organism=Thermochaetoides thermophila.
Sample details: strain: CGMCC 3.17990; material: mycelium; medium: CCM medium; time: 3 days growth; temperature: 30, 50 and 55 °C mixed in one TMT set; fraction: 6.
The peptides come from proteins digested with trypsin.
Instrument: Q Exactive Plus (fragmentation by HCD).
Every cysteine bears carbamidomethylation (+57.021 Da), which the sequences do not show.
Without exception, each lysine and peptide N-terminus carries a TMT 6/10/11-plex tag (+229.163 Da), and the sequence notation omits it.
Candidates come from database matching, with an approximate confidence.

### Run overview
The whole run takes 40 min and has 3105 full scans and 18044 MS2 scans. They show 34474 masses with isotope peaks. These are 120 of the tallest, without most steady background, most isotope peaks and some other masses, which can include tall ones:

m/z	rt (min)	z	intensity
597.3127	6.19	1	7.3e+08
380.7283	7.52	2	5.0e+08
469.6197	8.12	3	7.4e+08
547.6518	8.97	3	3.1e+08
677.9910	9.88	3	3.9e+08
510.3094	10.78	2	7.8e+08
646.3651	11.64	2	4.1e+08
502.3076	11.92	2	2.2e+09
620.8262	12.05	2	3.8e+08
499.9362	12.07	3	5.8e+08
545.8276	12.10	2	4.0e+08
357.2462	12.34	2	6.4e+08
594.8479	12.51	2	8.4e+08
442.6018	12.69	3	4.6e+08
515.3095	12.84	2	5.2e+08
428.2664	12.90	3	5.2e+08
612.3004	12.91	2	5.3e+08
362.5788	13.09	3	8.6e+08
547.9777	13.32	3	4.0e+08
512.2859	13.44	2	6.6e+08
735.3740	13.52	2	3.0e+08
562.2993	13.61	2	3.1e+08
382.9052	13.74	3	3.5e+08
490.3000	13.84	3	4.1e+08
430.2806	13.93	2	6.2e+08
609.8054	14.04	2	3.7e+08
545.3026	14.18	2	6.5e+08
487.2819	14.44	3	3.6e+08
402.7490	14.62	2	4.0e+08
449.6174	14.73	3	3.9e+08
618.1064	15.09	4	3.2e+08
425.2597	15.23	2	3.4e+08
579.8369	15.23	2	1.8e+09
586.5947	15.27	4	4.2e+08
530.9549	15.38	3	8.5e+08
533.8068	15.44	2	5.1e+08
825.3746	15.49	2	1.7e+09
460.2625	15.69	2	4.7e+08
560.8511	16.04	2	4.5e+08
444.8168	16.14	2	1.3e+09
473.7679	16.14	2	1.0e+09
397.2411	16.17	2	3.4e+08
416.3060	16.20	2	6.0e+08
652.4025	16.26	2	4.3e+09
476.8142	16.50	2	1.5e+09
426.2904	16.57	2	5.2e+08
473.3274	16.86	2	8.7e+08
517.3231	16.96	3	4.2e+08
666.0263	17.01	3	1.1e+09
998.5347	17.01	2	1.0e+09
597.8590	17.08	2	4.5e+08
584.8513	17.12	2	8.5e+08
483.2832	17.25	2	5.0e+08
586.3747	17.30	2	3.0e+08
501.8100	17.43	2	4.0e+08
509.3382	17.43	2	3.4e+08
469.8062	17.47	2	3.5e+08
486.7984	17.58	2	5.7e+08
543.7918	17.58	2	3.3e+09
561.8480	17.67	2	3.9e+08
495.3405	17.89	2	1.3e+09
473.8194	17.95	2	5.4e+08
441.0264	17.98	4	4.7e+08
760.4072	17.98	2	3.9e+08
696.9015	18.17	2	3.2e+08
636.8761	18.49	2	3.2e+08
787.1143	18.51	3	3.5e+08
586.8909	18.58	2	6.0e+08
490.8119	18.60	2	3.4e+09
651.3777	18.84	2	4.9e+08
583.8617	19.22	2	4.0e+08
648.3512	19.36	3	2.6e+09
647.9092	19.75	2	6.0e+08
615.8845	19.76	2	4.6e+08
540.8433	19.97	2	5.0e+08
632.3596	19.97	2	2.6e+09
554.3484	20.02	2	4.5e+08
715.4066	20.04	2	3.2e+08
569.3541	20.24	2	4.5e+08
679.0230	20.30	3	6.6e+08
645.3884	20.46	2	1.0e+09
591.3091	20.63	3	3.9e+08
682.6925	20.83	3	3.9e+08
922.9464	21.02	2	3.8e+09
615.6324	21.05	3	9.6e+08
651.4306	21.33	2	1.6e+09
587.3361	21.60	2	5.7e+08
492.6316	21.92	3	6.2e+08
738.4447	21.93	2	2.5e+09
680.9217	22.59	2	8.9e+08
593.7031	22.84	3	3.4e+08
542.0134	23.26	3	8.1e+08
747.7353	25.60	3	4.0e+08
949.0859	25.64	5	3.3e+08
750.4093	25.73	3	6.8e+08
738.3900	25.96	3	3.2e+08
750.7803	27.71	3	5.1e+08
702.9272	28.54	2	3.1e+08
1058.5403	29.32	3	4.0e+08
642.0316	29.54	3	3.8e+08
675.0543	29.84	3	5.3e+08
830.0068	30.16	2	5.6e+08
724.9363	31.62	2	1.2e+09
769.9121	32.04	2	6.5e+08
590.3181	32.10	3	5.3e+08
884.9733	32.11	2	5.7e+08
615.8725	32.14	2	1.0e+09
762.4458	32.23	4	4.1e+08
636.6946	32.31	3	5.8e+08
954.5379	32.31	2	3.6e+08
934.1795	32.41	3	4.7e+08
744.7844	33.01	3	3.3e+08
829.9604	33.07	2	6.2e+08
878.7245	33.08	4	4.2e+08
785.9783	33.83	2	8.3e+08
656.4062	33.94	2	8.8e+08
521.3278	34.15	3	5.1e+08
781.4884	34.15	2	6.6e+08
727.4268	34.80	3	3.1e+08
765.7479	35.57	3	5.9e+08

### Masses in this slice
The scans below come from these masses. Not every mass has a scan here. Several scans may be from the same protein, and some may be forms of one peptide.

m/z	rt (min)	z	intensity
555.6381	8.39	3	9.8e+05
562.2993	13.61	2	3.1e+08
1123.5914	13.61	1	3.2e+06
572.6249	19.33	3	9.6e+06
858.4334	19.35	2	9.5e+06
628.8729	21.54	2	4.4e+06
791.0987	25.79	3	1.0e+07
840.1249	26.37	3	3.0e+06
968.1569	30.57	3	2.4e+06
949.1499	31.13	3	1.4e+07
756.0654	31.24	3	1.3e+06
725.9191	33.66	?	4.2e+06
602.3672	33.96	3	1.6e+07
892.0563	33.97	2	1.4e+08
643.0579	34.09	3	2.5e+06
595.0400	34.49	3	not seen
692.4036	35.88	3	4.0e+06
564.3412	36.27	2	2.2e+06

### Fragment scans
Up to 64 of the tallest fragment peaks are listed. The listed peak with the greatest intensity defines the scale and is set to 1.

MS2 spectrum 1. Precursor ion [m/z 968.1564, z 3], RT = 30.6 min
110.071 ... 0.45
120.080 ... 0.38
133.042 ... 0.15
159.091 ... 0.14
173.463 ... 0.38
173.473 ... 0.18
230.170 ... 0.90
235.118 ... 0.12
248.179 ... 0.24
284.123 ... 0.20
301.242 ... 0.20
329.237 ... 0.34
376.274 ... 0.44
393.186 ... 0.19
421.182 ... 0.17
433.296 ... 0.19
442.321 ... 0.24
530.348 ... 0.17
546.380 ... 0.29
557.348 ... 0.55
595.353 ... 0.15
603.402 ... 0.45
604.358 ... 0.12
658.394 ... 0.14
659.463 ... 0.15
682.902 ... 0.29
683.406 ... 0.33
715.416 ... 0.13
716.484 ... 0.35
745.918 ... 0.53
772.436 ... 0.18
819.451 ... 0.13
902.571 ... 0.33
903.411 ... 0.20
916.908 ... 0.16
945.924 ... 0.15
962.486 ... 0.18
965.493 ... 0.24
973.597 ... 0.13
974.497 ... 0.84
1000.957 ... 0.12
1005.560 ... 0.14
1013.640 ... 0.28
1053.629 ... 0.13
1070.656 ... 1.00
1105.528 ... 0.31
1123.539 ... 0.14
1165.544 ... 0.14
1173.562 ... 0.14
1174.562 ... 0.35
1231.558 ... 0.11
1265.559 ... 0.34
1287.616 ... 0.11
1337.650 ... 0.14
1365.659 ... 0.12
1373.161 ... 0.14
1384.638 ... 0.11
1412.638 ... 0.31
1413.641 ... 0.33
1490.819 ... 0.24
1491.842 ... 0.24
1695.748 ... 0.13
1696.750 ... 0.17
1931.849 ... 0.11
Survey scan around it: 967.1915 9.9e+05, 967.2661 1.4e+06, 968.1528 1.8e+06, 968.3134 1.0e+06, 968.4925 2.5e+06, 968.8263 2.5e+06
Top candidate: no peptide assigned

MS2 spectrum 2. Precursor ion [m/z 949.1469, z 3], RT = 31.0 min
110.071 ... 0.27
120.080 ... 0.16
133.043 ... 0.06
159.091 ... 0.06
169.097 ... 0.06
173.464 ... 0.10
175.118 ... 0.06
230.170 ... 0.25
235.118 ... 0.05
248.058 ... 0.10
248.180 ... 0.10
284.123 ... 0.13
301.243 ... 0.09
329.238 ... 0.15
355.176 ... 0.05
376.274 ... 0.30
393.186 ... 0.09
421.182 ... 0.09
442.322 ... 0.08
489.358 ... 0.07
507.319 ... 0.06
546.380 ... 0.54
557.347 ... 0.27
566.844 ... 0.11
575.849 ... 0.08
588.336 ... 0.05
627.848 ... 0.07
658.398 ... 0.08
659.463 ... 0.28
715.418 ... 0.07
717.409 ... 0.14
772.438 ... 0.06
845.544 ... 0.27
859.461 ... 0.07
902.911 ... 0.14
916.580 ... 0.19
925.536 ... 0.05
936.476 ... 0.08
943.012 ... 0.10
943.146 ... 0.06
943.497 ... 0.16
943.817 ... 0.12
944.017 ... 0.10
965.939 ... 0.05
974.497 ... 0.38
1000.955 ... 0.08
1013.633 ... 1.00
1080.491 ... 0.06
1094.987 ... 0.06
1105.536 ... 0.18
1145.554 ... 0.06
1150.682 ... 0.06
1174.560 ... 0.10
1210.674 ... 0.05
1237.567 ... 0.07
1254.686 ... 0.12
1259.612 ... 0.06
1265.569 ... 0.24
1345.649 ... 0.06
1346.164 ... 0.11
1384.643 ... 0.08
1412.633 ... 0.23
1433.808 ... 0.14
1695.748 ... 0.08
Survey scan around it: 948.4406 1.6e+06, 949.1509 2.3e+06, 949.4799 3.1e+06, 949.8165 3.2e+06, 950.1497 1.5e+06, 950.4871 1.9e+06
Top candidate: VLDTGGSDMCFPADHPAWLGLK (confidence 99%)
Source protein: Putative thiamin pyrophosphate binding protein (CTHT_0021400, G0S3I7, Chaetomium thermophilum)
Ions assigned:
110.071 immonium H
120.080 immonium F
133.043 immonium C(cam)
159.091 immonium W
169.097 int(PA)
230.170 intact tag
235.118 int(HP)
284.123 int(PAD)
301.243 a1+
329.238 b1+
355.176 int(PAW)
376.274 y1+
421.182 int(PADH)
442.322 b2+
489.358 y2+
507.319 y7++
546.380 y3+
557.347 b3+
575.849 y8++
658.398 b4+
659.463 y4+
715.418 b5+
717.409 y11++
772.438 b6+
845.544 y5+
916.580 y6+
936.476 y14++
943.146 precursor-H2O+++
974.497 b8+
1000.955 b17++
1013.633 y7+
1105.536 b9+
1150.682 y8+
1237.567 a10+
1265.569 b10+
1384.643 a11+
1412.633 b11+
1433.808 y11+
1695.748 b14+

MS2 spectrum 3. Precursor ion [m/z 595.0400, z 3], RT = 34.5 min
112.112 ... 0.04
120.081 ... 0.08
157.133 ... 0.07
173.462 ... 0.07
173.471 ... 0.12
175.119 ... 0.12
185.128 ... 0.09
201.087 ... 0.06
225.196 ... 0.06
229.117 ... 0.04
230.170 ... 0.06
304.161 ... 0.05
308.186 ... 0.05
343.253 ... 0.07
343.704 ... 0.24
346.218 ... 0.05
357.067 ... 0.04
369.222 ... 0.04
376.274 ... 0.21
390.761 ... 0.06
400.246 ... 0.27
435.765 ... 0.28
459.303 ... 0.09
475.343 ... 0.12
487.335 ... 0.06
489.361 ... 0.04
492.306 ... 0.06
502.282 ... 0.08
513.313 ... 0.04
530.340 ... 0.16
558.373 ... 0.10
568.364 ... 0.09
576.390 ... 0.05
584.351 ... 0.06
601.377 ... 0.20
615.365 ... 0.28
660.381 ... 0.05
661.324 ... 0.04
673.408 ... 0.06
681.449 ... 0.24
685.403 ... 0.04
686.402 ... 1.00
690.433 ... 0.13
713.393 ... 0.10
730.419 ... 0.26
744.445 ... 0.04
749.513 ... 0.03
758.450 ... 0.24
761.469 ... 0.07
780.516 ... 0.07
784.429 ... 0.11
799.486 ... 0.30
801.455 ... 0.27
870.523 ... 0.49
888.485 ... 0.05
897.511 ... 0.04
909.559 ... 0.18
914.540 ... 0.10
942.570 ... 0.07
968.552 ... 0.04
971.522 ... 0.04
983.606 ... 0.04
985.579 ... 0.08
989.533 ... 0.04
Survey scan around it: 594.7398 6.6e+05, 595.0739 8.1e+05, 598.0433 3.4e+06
Top candidate: IPGALVELANTVK (confidence 99%)
Source protein: Putative thiamin pyrophosphate binding protein (CTHT_0021400, G0S3I7, Chaetomium thermophilum)
Ions assigned:
230.170 intact tag
343.253 b1+
376.274 y1+
475.343 y2+
568.364 b4+
576.390 y3+
673.408 y4-NH3+
681.449 b5+
690.433 y4+
744.445 y5-NH3+
761.469 y5+
780.516 b6+
909.559 b7+
985.579 y7-H2O+

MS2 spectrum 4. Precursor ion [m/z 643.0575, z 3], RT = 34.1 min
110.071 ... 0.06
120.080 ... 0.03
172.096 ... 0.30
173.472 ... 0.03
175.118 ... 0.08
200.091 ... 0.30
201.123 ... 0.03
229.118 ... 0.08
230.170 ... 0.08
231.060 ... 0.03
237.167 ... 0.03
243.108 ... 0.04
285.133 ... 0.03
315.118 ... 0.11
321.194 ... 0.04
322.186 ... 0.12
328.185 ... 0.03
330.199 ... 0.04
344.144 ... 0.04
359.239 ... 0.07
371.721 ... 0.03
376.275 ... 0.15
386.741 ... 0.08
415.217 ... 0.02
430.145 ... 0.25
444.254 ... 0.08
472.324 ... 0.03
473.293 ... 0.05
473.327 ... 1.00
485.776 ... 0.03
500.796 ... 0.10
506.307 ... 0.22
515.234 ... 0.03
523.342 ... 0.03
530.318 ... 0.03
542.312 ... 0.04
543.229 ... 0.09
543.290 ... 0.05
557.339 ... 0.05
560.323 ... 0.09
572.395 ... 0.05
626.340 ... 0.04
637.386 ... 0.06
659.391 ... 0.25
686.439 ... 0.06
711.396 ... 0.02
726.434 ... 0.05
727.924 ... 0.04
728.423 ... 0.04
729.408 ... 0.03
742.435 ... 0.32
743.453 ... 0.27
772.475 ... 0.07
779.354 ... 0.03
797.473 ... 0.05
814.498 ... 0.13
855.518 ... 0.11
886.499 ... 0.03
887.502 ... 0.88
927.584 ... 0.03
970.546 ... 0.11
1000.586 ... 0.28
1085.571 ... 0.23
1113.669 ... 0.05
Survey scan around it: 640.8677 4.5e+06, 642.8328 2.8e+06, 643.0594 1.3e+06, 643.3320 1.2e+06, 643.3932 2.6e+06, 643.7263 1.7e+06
Top candidate: SGVSVLDILAGNVPK (confidence 99%)
Source protein: Putative LAS seventeen-binding protein (CTHT_0039000, G0S3V3, Chaetomium thermophilum)
Ions assigned:
201.123 int(LD-CO)
229.118 int(LD)
230.170 intact tag
237.167 y2++
243.108 int(AGN)
328.185 int(VLD)
376.275 y1+
415.217 int(SVLD)
473.293 b3+
473.327 y2+
542.312 b4-H2O+
560.323 b4+
572.395 y3+
637.386 precursor-NH3+++
659.391 b5+
686.439 y4+
726.434 y5-NH3+
743.453 y5+
772.475 b6+
797.473 y6-NH3+
814.498 y6+
887.502 b7+
927.584 y7+
1000.586 b8+
1113.669 b9+

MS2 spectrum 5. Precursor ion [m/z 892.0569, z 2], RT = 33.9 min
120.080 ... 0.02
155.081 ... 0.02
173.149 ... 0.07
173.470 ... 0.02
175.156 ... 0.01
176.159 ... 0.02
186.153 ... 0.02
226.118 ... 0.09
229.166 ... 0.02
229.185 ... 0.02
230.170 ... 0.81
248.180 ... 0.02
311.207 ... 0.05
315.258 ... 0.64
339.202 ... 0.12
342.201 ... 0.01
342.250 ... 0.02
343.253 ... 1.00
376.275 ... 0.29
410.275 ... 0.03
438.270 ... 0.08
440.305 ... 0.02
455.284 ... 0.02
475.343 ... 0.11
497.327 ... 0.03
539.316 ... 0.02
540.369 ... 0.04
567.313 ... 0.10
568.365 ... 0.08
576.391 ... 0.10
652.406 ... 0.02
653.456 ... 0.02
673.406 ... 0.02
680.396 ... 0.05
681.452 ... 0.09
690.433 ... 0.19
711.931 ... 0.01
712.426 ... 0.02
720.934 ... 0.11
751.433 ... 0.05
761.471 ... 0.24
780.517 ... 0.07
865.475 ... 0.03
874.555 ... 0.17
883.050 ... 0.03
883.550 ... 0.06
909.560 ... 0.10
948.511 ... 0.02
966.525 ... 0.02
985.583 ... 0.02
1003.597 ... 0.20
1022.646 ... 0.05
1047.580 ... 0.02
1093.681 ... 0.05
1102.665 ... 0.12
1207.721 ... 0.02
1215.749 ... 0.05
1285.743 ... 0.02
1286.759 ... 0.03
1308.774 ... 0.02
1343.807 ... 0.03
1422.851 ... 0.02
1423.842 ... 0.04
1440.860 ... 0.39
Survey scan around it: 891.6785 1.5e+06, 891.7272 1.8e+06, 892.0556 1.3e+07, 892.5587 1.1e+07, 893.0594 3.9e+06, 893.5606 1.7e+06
The same neutral mass as scan 3, in a different charge state. Shared peaks include that scan's b5+, b6+, b7+, y1+, y2+, y3+, y4+ and y5+.
Top candidate: IPGALVELANTVK (confidence 99%)
Source protein: Putative thiamin pyrophosphate binding protein (CTHT_0021400, G0S3I7, Chaetomium thermophilum)
Ions assigned:
155.081 int(PG)
226.118 int(PGA)
230.170 intact tag
315.258 a1+
339.202 int(PGAL)
342.201 int(LVE)
343.253 b1+
376.275 y1+
438.270 int(PGALV)
440.305 b2+
455.284 int(LVEL)
475.343 y2+
497.327 b3+
540.369 a4+
567.313 int(PGALVE)
568.365 b4+
576.391 y3+
653.456 a5+
673.406 y4-NH3+
681.452 b5+
690.433 y4+
711.931 y12-H2O++
712.426 y12-NH3++
720.934 y12++
761.471 y5+
780.517 b6+
874.555 y6+
883.050 precursor-H2O++
883.550 precursor-NH3++
909.560 b7+
985.583 y7-H2O+
1003.597 y7+
1022.646 b8+
1093.681 b9+
1102.665 y8+
1207.721 b10+
1215.749 y9+
1308.774 b11+
1343.807 y11+
1422.851 y12-H2O+
1423.842 y12-NH3+
1440.860 y12+

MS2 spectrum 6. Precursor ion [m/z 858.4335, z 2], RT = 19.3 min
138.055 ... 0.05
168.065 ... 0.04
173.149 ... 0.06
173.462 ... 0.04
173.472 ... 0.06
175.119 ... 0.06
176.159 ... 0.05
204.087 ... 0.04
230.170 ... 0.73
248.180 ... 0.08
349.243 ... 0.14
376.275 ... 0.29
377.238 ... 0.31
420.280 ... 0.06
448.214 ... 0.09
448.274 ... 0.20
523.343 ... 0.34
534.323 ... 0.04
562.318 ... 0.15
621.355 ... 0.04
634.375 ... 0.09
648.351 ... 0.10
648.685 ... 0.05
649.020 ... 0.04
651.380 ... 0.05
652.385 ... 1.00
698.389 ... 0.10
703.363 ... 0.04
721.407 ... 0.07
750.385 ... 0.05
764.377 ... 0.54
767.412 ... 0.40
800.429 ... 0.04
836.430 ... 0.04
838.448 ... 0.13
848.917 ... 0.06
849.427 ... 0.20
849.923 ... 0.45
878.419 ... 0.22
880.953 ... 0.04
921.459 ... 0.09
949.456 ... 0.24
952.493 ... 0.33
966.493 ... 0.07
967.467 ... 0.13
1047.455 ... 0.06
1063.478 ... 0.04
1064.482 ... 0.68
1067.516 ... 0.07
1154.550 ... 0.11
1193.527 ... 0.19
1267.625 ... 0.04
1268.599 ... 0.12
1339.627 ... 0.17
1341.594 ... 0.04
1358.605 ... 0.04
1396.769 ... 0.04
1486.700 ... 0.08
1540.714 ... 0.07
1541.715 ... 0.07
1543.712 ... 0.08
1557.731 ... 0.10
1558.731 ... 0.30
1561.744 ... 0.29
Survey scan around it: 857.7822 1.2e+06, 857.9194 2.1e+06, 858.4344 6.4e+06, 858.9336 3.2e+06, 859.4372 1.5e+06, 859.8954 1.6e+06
Top candidate: FANSDNAN(deam)EFK (confidence 99%)
Source protein: Ran-specific GTPase-activating protein 1-like protein (CTHT_0026550, G0S6K6, Chaetomium thermophilum)
Ions assigned:
230.170 intact tag
349.243 a1+
376.275 y1+
377.238 b1+
420.280 a2+
448.274 b2+
523.343 y2+
534.323 a3+
562.318 b3+
634.375 y3-H2O+
652.385 y3+
750.385 y4-NH3+
764.377 b5+
767.412 y4+
838.448 y5+
849.427 precursor-H2O++
849.923 precursor-NH3++
878.419 b6+
921.459 a7+
949.456 b7+
952.493 y6+
1047.455 b8-NH3+
1064.482 b8+
1067.516 y7+
1154.550 y8+
1193.527 b9+
1268.599 y9+
1339.627 y10+

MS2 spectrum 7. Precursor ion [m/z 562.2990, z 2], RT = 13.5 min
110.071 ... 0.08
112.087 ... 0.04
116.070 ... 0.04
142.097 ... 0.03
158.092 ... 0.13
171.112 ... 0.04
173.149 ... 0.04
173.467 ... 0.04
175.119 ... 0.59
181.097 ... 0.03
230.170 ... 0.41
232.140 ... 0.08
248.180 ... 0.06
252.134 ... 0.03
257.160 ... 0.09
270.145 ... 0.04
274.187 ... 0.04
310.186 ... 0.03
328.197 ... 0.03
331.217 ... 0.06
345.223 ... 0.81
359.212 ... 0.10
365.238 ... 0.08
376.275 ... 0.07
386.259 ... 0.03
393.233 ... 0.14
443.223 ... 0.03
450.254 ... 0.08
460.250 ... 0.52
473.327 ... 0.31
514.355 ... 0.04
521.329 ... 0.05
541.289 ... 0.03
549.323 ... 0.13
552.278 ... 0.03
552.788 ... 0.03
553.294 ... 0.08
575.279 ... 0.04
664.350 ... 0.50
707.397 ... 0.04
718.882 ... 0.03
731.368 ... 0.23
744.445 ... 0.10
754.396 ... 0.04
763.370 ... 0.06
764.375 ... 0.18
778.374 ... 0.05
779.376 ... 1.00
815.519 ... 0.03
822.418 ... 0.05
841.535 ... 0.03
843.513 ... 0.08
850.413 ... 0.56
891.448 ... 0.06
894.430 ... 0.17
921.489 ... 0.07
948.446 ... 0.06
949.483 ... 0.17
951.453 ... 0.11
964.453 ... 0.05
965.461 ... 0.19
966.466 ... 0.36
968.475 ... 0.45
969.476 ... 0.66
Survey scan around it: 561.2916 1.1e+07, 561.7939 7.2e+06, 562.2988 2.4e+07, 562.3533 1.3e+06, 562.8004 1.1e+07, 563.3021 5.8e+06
Top candidate: YGVDDAVR (confidence 99%)
Source protein: Putative thiamin pyrophosphate binding protein (CTHT_0021400, G0S3I7, Chaetomium thermophilum)
Ions assigned:
112.087 immonium R-NH3
158.092 y1-NH3+
171.112 int(AV)
175.119 y1+
230.170 intact tag
257.160 y2-NH3+
274.187 y2+
328.197 y3-NH3+
345.223 y3+
365.238 a1+
393.233 b1+
443.223 y4-NH3+
450.254 b2+
460.250 y4+
521.329 a3+
549.323 b3+
553.294 precursor-H2O++
575.279 y5+
664.350 b4+
731.368 y7+
779.376 b5+
822.418 a6+
850.413 b6+
921.489 a7+
949.483 b7+

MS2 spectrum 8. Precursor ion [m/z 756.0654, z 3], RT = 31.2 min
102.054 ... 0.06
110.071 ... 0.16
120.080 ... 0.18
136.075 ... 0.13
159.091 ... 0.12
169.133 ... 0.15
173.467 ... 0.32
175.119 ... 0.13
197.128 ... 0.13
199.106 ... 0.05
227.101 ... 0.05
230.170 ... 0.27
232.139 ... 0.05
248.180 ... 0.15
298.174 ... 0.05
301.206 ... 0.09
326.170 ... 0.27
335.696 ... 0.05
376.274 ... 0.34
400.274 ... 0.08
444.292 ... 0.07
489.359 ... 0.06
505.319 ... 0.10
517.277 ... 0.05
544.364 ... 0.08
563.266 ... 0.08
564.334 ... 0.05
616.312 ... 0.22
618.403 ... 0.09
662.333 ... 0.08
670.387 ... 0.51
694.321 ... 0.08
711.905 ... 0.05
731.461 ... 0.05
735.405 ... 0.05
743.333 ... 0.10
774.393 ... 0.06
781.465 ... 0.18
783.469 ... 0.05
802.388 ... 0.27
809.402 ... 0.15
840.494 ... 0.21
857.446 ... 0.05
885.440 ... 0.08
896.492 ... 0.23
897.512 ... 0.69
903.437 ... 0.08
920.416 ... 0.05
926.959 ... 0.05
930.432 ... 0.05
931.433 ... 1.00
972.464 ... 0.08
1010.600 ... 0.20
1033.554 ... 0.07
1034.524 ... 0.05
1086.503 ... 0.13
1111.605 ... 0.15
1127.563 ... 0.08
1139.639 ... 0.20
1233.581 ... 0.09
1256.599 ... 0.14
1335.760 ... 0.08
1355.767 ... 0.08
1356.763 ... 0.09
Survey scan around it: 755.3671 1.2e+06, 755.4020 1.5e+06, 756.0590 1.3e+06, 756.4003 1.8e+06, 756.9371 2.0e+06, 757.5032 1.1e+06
Top candidate: Q(deam)EQWEPVELGGLPEVAVR (confidence 65%); alternatively QEQ(deam)WEPVELGGLPEVAVR (confidence 35%)
Source protein: Putative thiamin pyrophosphate binding protein (CTHT_0021400, G0S3I7, Chaetomium thermophilum)
Ions assigned (best match):
102.054 immonium E
159.091 immonium W
169.133 int(PV-CO)
175.119 y1+
197.128 int(PV)
199.106 int(EP-CO)
227.101 int(EP)
230.170 intact tag
326.170 int(EPV)
335.696 y6++
444.292 y4+
616.312 b3+
670.387 y6+
774.393 a4+
783.469 y7+
802.388 b4+
840.494 y8+
897.512 y9+
903.437 a5+
931.433 b5+
1010.600 y10+
1127.563 b7+
1139.639 y11+
1256.599 b8+
1335.760 y13+

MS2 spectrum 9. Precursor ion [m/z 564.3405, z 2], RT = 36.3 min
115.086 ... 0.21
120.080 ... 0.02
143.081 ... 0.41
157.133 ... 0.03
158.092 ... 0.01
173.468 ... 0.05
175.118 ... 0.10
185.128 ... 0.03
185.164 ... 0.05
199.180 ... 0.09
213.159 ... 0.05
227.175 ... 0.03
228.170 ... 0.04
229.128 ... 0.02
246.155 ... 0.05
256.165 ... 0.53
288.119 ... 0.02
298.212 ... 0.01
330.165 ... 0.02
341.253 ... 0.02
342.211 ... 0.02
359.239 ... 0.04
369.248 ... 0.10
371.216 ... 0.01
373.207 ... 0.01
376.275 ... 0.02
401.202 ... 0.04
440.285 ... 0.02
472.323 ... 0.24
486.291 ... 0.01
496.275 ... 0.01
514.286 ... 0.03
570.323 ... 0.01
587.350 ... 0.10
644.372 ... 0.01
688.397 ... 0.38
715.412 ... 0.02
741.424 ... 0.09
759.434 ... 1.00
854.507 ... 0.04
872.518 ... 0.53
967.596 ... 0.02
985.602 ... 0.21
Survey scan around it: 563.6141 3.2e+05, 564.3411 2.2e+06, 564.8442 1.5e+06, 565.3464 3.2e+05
Top candidate: not identified

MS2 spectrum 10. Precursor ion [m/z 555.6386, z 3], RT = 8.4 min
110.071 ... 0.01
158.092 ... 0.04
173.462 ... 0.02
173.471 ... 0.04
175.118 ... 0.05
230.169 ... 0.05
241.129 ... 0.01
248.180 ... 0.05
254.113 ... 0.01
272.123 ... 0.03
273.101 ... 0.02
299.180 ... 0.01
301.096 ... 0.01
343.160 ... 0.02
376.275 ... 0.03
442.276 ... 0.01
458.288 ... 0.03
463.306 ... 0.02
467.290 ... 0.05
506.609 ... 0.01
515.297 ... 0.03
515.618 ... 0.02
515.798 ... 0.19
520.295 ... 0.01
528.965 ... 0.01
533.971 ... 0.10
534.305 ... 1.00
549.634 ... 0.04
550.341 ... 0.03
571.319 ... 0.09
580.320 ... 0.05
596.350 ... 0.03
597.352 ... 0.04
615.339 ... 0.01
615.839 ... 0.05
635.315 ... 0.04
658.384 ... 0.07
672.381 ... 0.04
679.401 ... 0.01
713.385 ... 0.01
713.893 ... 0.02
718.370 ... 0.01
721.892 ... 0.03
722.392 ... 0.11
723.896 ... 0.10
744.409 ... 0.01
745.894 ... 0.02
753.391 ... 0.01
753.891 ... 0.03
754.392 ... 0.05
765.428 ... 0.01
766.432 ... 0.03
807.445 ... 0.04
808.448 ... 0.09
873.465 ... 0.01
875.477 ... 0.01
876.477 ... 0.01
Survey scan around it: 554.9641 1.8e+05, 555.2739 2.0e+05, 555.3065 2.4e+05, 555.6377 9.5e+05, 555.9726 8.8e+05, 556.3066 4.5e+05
Top candidate: AQKEN(deam)EAIM(ox)R (confidence 95%)
Source protein: Ran-specific GTPase-activating protein 1-like protein (CTHT_0026550, G0S6K6, Chaetomium thermophilum)
Ions assigned:
158.092 y1-NH3+
175.118 y1+
230.169 intact tag
442.276 y4-CH4SO+
458.288 b4++
515.798 b5++
534.305 precursor-CH4SO+++
549.634 precursor-H2O+++
571.319 b6-H2O++
580.320 b6++
615.839 b7++
635.315 y5+
672.381 b8++
745.894 b9++

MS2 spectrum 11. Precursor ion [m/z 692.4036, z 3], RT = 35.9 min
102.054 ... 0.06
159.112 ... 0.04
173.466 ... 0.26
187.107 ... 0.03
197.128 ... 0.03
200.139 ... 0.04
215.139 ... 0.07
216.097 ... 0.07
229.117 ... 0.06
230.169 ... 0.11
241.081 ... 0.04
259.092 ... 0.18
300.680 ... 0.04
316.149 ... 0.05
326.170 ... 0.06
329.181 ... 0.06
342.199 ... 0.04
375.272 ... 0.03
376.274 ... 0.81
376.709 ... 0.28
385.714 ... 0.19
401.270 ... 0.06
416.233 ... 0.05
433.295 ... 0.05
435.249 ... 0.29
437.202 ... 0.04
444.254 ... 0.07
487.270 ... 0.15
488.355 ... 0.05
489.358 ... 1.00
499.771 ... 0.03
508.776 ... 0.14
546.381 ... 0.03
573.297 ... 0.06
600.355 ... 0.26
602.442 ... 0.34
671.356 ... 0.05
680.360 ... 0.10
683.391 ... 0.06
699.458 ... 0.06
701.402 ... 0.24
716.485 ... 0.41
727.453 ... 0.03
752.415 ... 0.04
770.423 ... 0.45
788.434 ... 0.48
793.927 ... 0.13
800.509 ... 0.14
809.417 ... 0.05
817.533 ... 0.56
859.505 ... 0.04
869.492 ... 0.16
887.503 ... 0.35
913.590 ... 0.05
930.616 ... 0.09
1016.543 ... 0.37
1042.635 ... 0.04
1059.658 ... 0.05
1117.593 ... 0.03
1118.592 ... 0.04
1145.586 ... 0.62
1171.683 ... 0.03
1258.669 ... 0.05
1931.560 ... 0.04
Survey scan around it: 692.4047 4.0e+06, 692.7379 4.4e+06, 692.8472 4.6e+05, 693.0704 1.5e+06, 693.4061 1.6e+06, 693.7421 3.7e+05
Top candidate: ADALTSVEQ(deam)ITNLLK (confidence 99%)
Source protein: Putative thiamin pyrophosphate binding protein (CTHT_0021400, G0S3I7, Chaetomium thermophilum)
Ions assigned:
102.054 immonium E
159.112 int(SV-CO)
187.107 int(SV)
197.128 int(LT-H2O)
215.139 int(LT)
216.097 int(TN)
229.117 int(VE)
230.169 intact tag
241.081 int(EQ(deam)-H2O)
259.092 int(EQ(deam))
316.149 int(SVE)
329.181 int(ITN)
376.274 y1+
416.233 b2+
487.270 b3+
489.358 y2+
600.355 b4+
602.442 y3+
683.391 b5-H2O+
699.458 y4-NH3+
701.402 b5+
716.485 y4+
770.423 b6-H2O+
788.434 b6+
800.509 y5-NH3+
817.533 y5+
859.505 a7+
869.492 b7-H2O+
887.503 b7+
913.590 y6-NH3+
930.616 y6+
1016.543 b8+
1042.635 y7-NH3+
1059.658 y7+
1117.593 a9+
1118.592 a9+ isotope
1145.586 b9+
1171.683 y8-NH3+
1258.669 b10+

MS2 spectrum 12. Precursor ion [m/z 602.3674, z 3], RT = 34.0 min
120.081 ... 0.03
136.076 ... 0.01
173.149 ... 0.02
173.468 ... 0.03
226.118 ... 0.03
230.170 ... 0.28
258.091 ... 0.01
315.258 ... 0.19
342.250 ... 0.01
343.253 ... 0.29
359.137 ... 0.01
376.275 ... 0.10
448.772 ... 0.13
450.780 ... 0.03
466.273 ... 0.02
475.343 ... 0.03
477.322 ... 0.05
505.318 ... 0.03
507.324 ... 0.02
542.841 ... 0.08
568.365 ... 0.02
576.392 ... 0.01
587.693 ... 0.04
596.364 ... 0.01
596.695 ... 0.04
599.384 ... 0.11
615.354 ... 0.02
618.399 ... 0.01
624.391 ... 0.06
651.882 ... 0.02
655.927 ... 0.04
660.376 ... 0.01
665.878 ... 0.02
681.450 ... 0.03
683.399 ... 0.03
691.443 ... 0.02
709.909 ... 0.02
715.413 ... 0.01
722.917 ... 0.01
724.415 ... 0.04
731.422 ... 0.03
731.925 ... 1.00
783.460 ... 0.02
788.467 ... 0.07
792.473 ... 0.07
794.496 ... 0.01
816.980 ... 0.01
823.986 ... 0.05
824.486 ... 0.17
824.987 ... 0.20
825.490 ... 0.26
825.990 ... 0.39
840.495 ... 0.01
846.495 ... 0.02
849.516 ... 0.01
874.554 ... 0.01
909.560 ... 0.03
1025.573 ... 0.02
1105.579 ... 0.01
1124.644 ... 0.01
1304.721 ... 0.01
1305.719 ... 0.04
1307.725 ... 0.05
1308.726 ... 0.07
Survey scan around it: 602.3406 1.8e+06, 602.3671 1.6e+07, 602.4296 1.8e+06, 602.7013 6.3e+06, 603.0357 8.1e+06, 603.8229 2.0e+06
Top candidate: unidentified

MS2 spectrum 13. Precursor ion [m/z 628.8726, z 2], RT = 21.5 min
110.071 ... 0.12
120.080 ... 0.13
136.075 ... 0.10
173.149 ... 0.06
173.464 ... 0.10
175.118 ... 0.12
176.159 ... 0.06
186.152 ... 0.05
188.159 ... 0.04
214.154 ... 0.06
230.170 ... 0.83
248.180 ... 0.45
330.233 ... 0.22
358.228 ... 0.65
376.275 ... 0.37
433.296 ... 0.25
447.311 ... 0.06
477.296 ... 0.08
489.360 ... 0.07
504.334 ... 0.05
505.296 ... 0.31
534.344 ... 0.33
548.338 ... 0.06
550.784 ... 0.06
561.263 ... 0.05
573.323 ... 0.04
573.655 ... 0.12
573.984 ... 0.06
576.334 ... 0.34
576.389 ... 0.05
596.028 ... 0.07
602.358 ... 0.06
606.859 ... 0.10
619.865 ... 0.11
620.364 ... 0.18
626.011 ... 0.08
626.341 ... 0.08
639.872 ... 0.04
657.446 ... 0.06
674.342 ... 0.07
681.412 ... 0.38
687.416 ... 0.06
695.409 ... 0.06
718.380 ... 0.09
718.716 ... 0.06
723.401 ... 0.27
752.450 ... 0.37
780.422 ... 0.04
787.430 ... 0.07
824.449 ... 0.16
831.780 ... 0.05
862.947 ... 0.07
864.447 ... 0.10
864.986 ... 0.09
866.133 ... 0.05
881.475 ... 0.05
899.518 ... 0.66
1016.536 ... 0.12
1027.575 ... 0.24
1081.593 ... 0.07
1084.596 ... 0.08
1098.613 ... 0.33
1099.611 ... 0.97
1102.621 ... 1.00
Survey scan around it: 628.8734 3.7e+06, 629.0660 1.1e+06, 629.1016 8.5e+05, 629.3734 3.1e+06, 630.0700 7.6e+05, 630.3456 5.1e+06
Top candidate: QFAFTGK (confidence 99%)
Source protein: Large ribosomal subunit protein mL67 (CTHT_0022730, G0S4G5, Chaetomium thermophilum)
Ions assigned:
120.080 immonium F
230.170 intact tag
330.233 a1+
358.228 b1+
376.275 y1+
433.296 y2+
505.296 b2+
534.344 y3+
548.338 a3+
576.334 b3+
619.865 precursor-H2O++
620.364 precursor-NH3++
681.412 y4+
695.409 a4+
723.401 b4+
752.450 y5+
824.449 b5+
864.447 b6-NH3+
881.475 b6+
899.518 y6+

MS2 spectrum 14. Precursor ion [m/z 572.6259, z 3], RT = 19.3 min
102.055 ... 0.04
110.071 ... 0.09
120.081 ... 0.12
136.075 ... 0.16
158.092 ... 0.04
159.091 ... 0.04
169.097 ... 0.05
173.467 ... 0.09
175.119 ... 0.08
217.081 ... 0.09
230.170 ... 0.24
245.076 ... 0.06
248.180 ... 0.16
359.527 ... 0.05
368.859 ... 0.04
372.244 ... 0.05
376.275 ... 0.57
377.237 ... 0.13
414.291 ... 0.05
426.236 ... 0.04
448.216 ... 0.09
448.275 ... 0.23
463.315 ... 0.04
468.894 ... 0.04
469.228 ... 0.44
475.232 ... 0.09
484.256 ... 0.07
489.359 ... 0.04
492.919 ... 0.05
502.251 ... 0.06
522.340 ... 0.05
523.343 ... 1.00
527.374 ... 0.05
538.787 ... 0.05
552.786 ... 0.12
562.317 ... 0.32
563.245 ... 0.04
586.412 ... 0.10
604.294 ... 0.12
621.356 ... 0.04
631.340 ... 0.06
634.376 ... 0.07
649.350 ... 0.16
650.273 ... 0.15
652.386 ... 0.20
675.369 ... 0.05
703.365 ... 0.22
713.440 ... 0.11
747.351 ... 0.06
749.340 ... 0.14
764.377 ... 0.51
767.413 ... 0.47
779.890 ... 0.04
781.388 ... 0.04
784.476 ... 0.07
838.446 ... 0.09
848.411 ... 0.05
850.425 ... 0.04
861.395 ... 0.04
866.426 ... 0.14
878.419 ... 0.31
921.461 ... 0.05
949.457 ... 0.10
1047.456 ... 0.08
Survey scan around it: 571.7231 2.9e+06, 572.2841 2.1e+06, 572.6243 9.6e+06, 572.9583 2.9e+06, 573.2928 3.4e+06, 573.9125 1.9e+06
The same neutral mass as scan 6, in a different charge state and at about the same time. Recurring here: scan 6's b5+, b6+, b7+, y1+, y2+, y3+, y4+ and y5+.
Top candidate: FANSDNAN(deam)EFK (confidence 99%)
Source protein: Ran-specific GTPase-activating protein 1-like protein (CTHT_0026550, G0S6K6, Chaetomium thermophilum)
Ions assigned:
102.055 immonium E
120.081 immonium F
217.081 int(N(deam)E-CO)
230.170 intact tag
245.076 int(N(deam)E)
376.275 y1+
377.237 b1+
448.275 b2+
523.343 y2+
562.317 b3+
621.356 a4+
631.340 b4-H2O+
634.376 y3-H2O+
649.350 b4+
652.386 y3+
747.351 b5-NH3+
764.377 b5+
767.413 y4+
838.446 y5+
850.425 a6+
861.395 b6-NH3+
878.419 b6+
921.461 a7+
949.457 b7+
1047.456 b8-NH3+

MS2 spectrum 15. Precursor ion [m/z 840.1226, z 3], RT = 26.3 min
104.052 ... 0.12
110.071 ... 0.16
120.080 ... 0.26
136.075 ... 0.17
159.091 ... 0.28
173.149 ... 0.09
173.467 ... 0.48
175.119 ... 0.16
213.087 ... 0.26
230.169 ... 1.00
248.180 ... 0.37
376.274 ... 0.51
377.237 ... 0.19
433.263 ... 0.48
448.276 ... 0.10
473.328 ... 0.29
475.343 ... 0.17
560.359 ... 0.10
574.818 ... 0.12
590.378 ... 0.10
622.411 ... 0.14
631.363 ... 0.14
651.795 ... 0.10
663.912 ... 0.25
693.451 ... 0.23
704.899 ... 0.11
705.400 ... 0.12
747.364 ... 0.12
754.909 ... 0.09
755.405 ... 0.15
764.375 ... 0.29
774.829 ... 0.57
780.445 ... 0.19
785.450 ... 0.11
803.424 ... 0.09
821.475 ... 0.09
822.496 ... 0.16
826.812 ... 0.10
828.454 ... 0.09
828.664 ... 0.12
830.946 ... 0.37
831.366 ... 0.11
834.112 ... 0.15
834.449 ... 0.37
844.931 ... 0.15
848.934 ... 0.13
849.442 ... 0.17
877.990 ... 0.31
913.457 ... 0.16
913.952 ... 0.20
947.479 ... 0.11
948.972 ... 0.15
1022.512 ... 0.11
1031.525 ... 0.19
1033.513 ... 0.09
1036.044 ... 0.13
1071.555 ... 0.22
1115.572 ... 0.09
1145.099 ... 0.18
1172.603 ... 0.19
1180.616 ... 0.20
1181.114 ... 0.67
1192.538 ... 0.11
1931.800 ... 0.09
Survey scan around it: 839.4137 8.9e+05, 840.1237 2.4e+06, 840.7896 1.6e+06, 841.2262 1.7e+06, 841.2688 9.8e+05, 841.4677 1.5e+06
Relative to scan 14, this peptide measures about 802.49 Da heavier. The peaks in common include scan 14's b1+, b2+, b5+ and y1+.
Top candidate: FANSDNANEFKEAFVK (confidence 99%)
Source protein: Ran-specific GTPase-activating protein 1-like protein (CTHT_0026550, G0S6K6, Chaetomium thermophilum)
Ions assigned:
120.080 immonium F
230.169 intact tag
376.274 y1+
377.237 b1+
448.276 b2+
475.343 y2+
590.378 y6++
622.411 y3+
663.912 y7++
693.451 y4+
764.375 b5+
785.450 y9++
822.496 y5+
834.112 precursor-H2O+++
834.449 precursor-NH3+++
848.934 b11++
849.442 b11++ isotope
877.990 y11++
913.457 b12++
913.952 b12++ isotope
948.972 b13++
1022.512 b14++
1036.044 y14++
1071.555 y15++
1192.538 b9+

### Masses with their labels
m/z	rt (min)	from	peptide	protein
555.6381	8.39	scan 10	AQKEN(deam)EAIM(ox)R	Ran-specific GTPase-activating protein 1-like protein (G0S6K6)
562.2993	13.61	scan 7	YGVDDAVR	Putative thiamin pyrophosphate binding protein (G0S3I7)
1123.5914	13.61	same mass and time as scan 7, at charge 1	YGVDDAVR	Putative thiamin pyrophosphate binding protein (G0S3I7)
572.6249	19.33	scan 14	FANSDNAN(deam)EFK	Ran-specific GTPase-activating protein 1-like protein (G0S6K6)
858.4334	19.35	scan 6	FANSDNAN(deam)EFK	Ran-specific GTPase-activating protein 1-like protein (G0S6K6)
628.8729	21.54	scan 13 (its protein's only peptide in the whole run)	QFAFTGK	Large ribosomal subunit protein mL67 (G0S4G5) (rests on one peptide)
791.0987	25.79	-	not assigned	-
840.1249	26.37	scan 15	FANSDNANEFKEAFVK	Ran-specific GTPase-activating protein 1-like protein (G0S6K6)
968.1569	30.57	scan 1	not assigned	-
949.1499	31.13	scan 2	VLDTGGSDMCFPADHPAWLGLK	Putative thiamin pyrophosphate binding protein (G0S3I7)
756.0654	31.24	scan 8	Q(deam)EQWEPVELGGLPEVAVR (site uncertain)	Putative thiamin pyrophosphate binding protein (G0S3I7)
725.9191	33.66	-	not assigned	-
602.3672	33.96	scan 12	not assigned	-
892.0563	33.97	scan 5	IPGALVELANTVK	Putative thiamin pyrophosphate binding protein (G0S3I7)
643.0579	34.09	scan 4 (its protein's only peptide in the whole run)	SGVSVLDILAGNVPK	Putative LAS seventeen-binding protein (G0S3V3) (rests on one peptide)
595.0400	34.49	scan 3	IPGALVELANTVK	Putative thiamin pyrophosphate binding protein (G0S3I7)
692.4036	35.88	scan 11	ADALTSVEQ(deam)ITNLLK	Putative thiamin pyrophosphate binding protein (G0S3I7)
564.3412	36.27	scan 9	not assigned	-

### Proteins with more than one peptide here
- Scans 2, 3, 5, 7, 8 and 11: 5 peptides of Putative thiamin pyrophosphate binding protein (CTHT_0021400, G0S3I7, Chaetomium thermophilum). These scans cover residues 301-318, 343-355, 359-388 and 440-454 of its 699 residues.
- Scans 6, 10, 14 and 15: 3 peptides of Ran-specific GTPase-activating protein 1-like protein (CTHT_0026550, G0S6K6, Chaetomium thermophilum). These scans cover residues 193-218 of its 240 residues.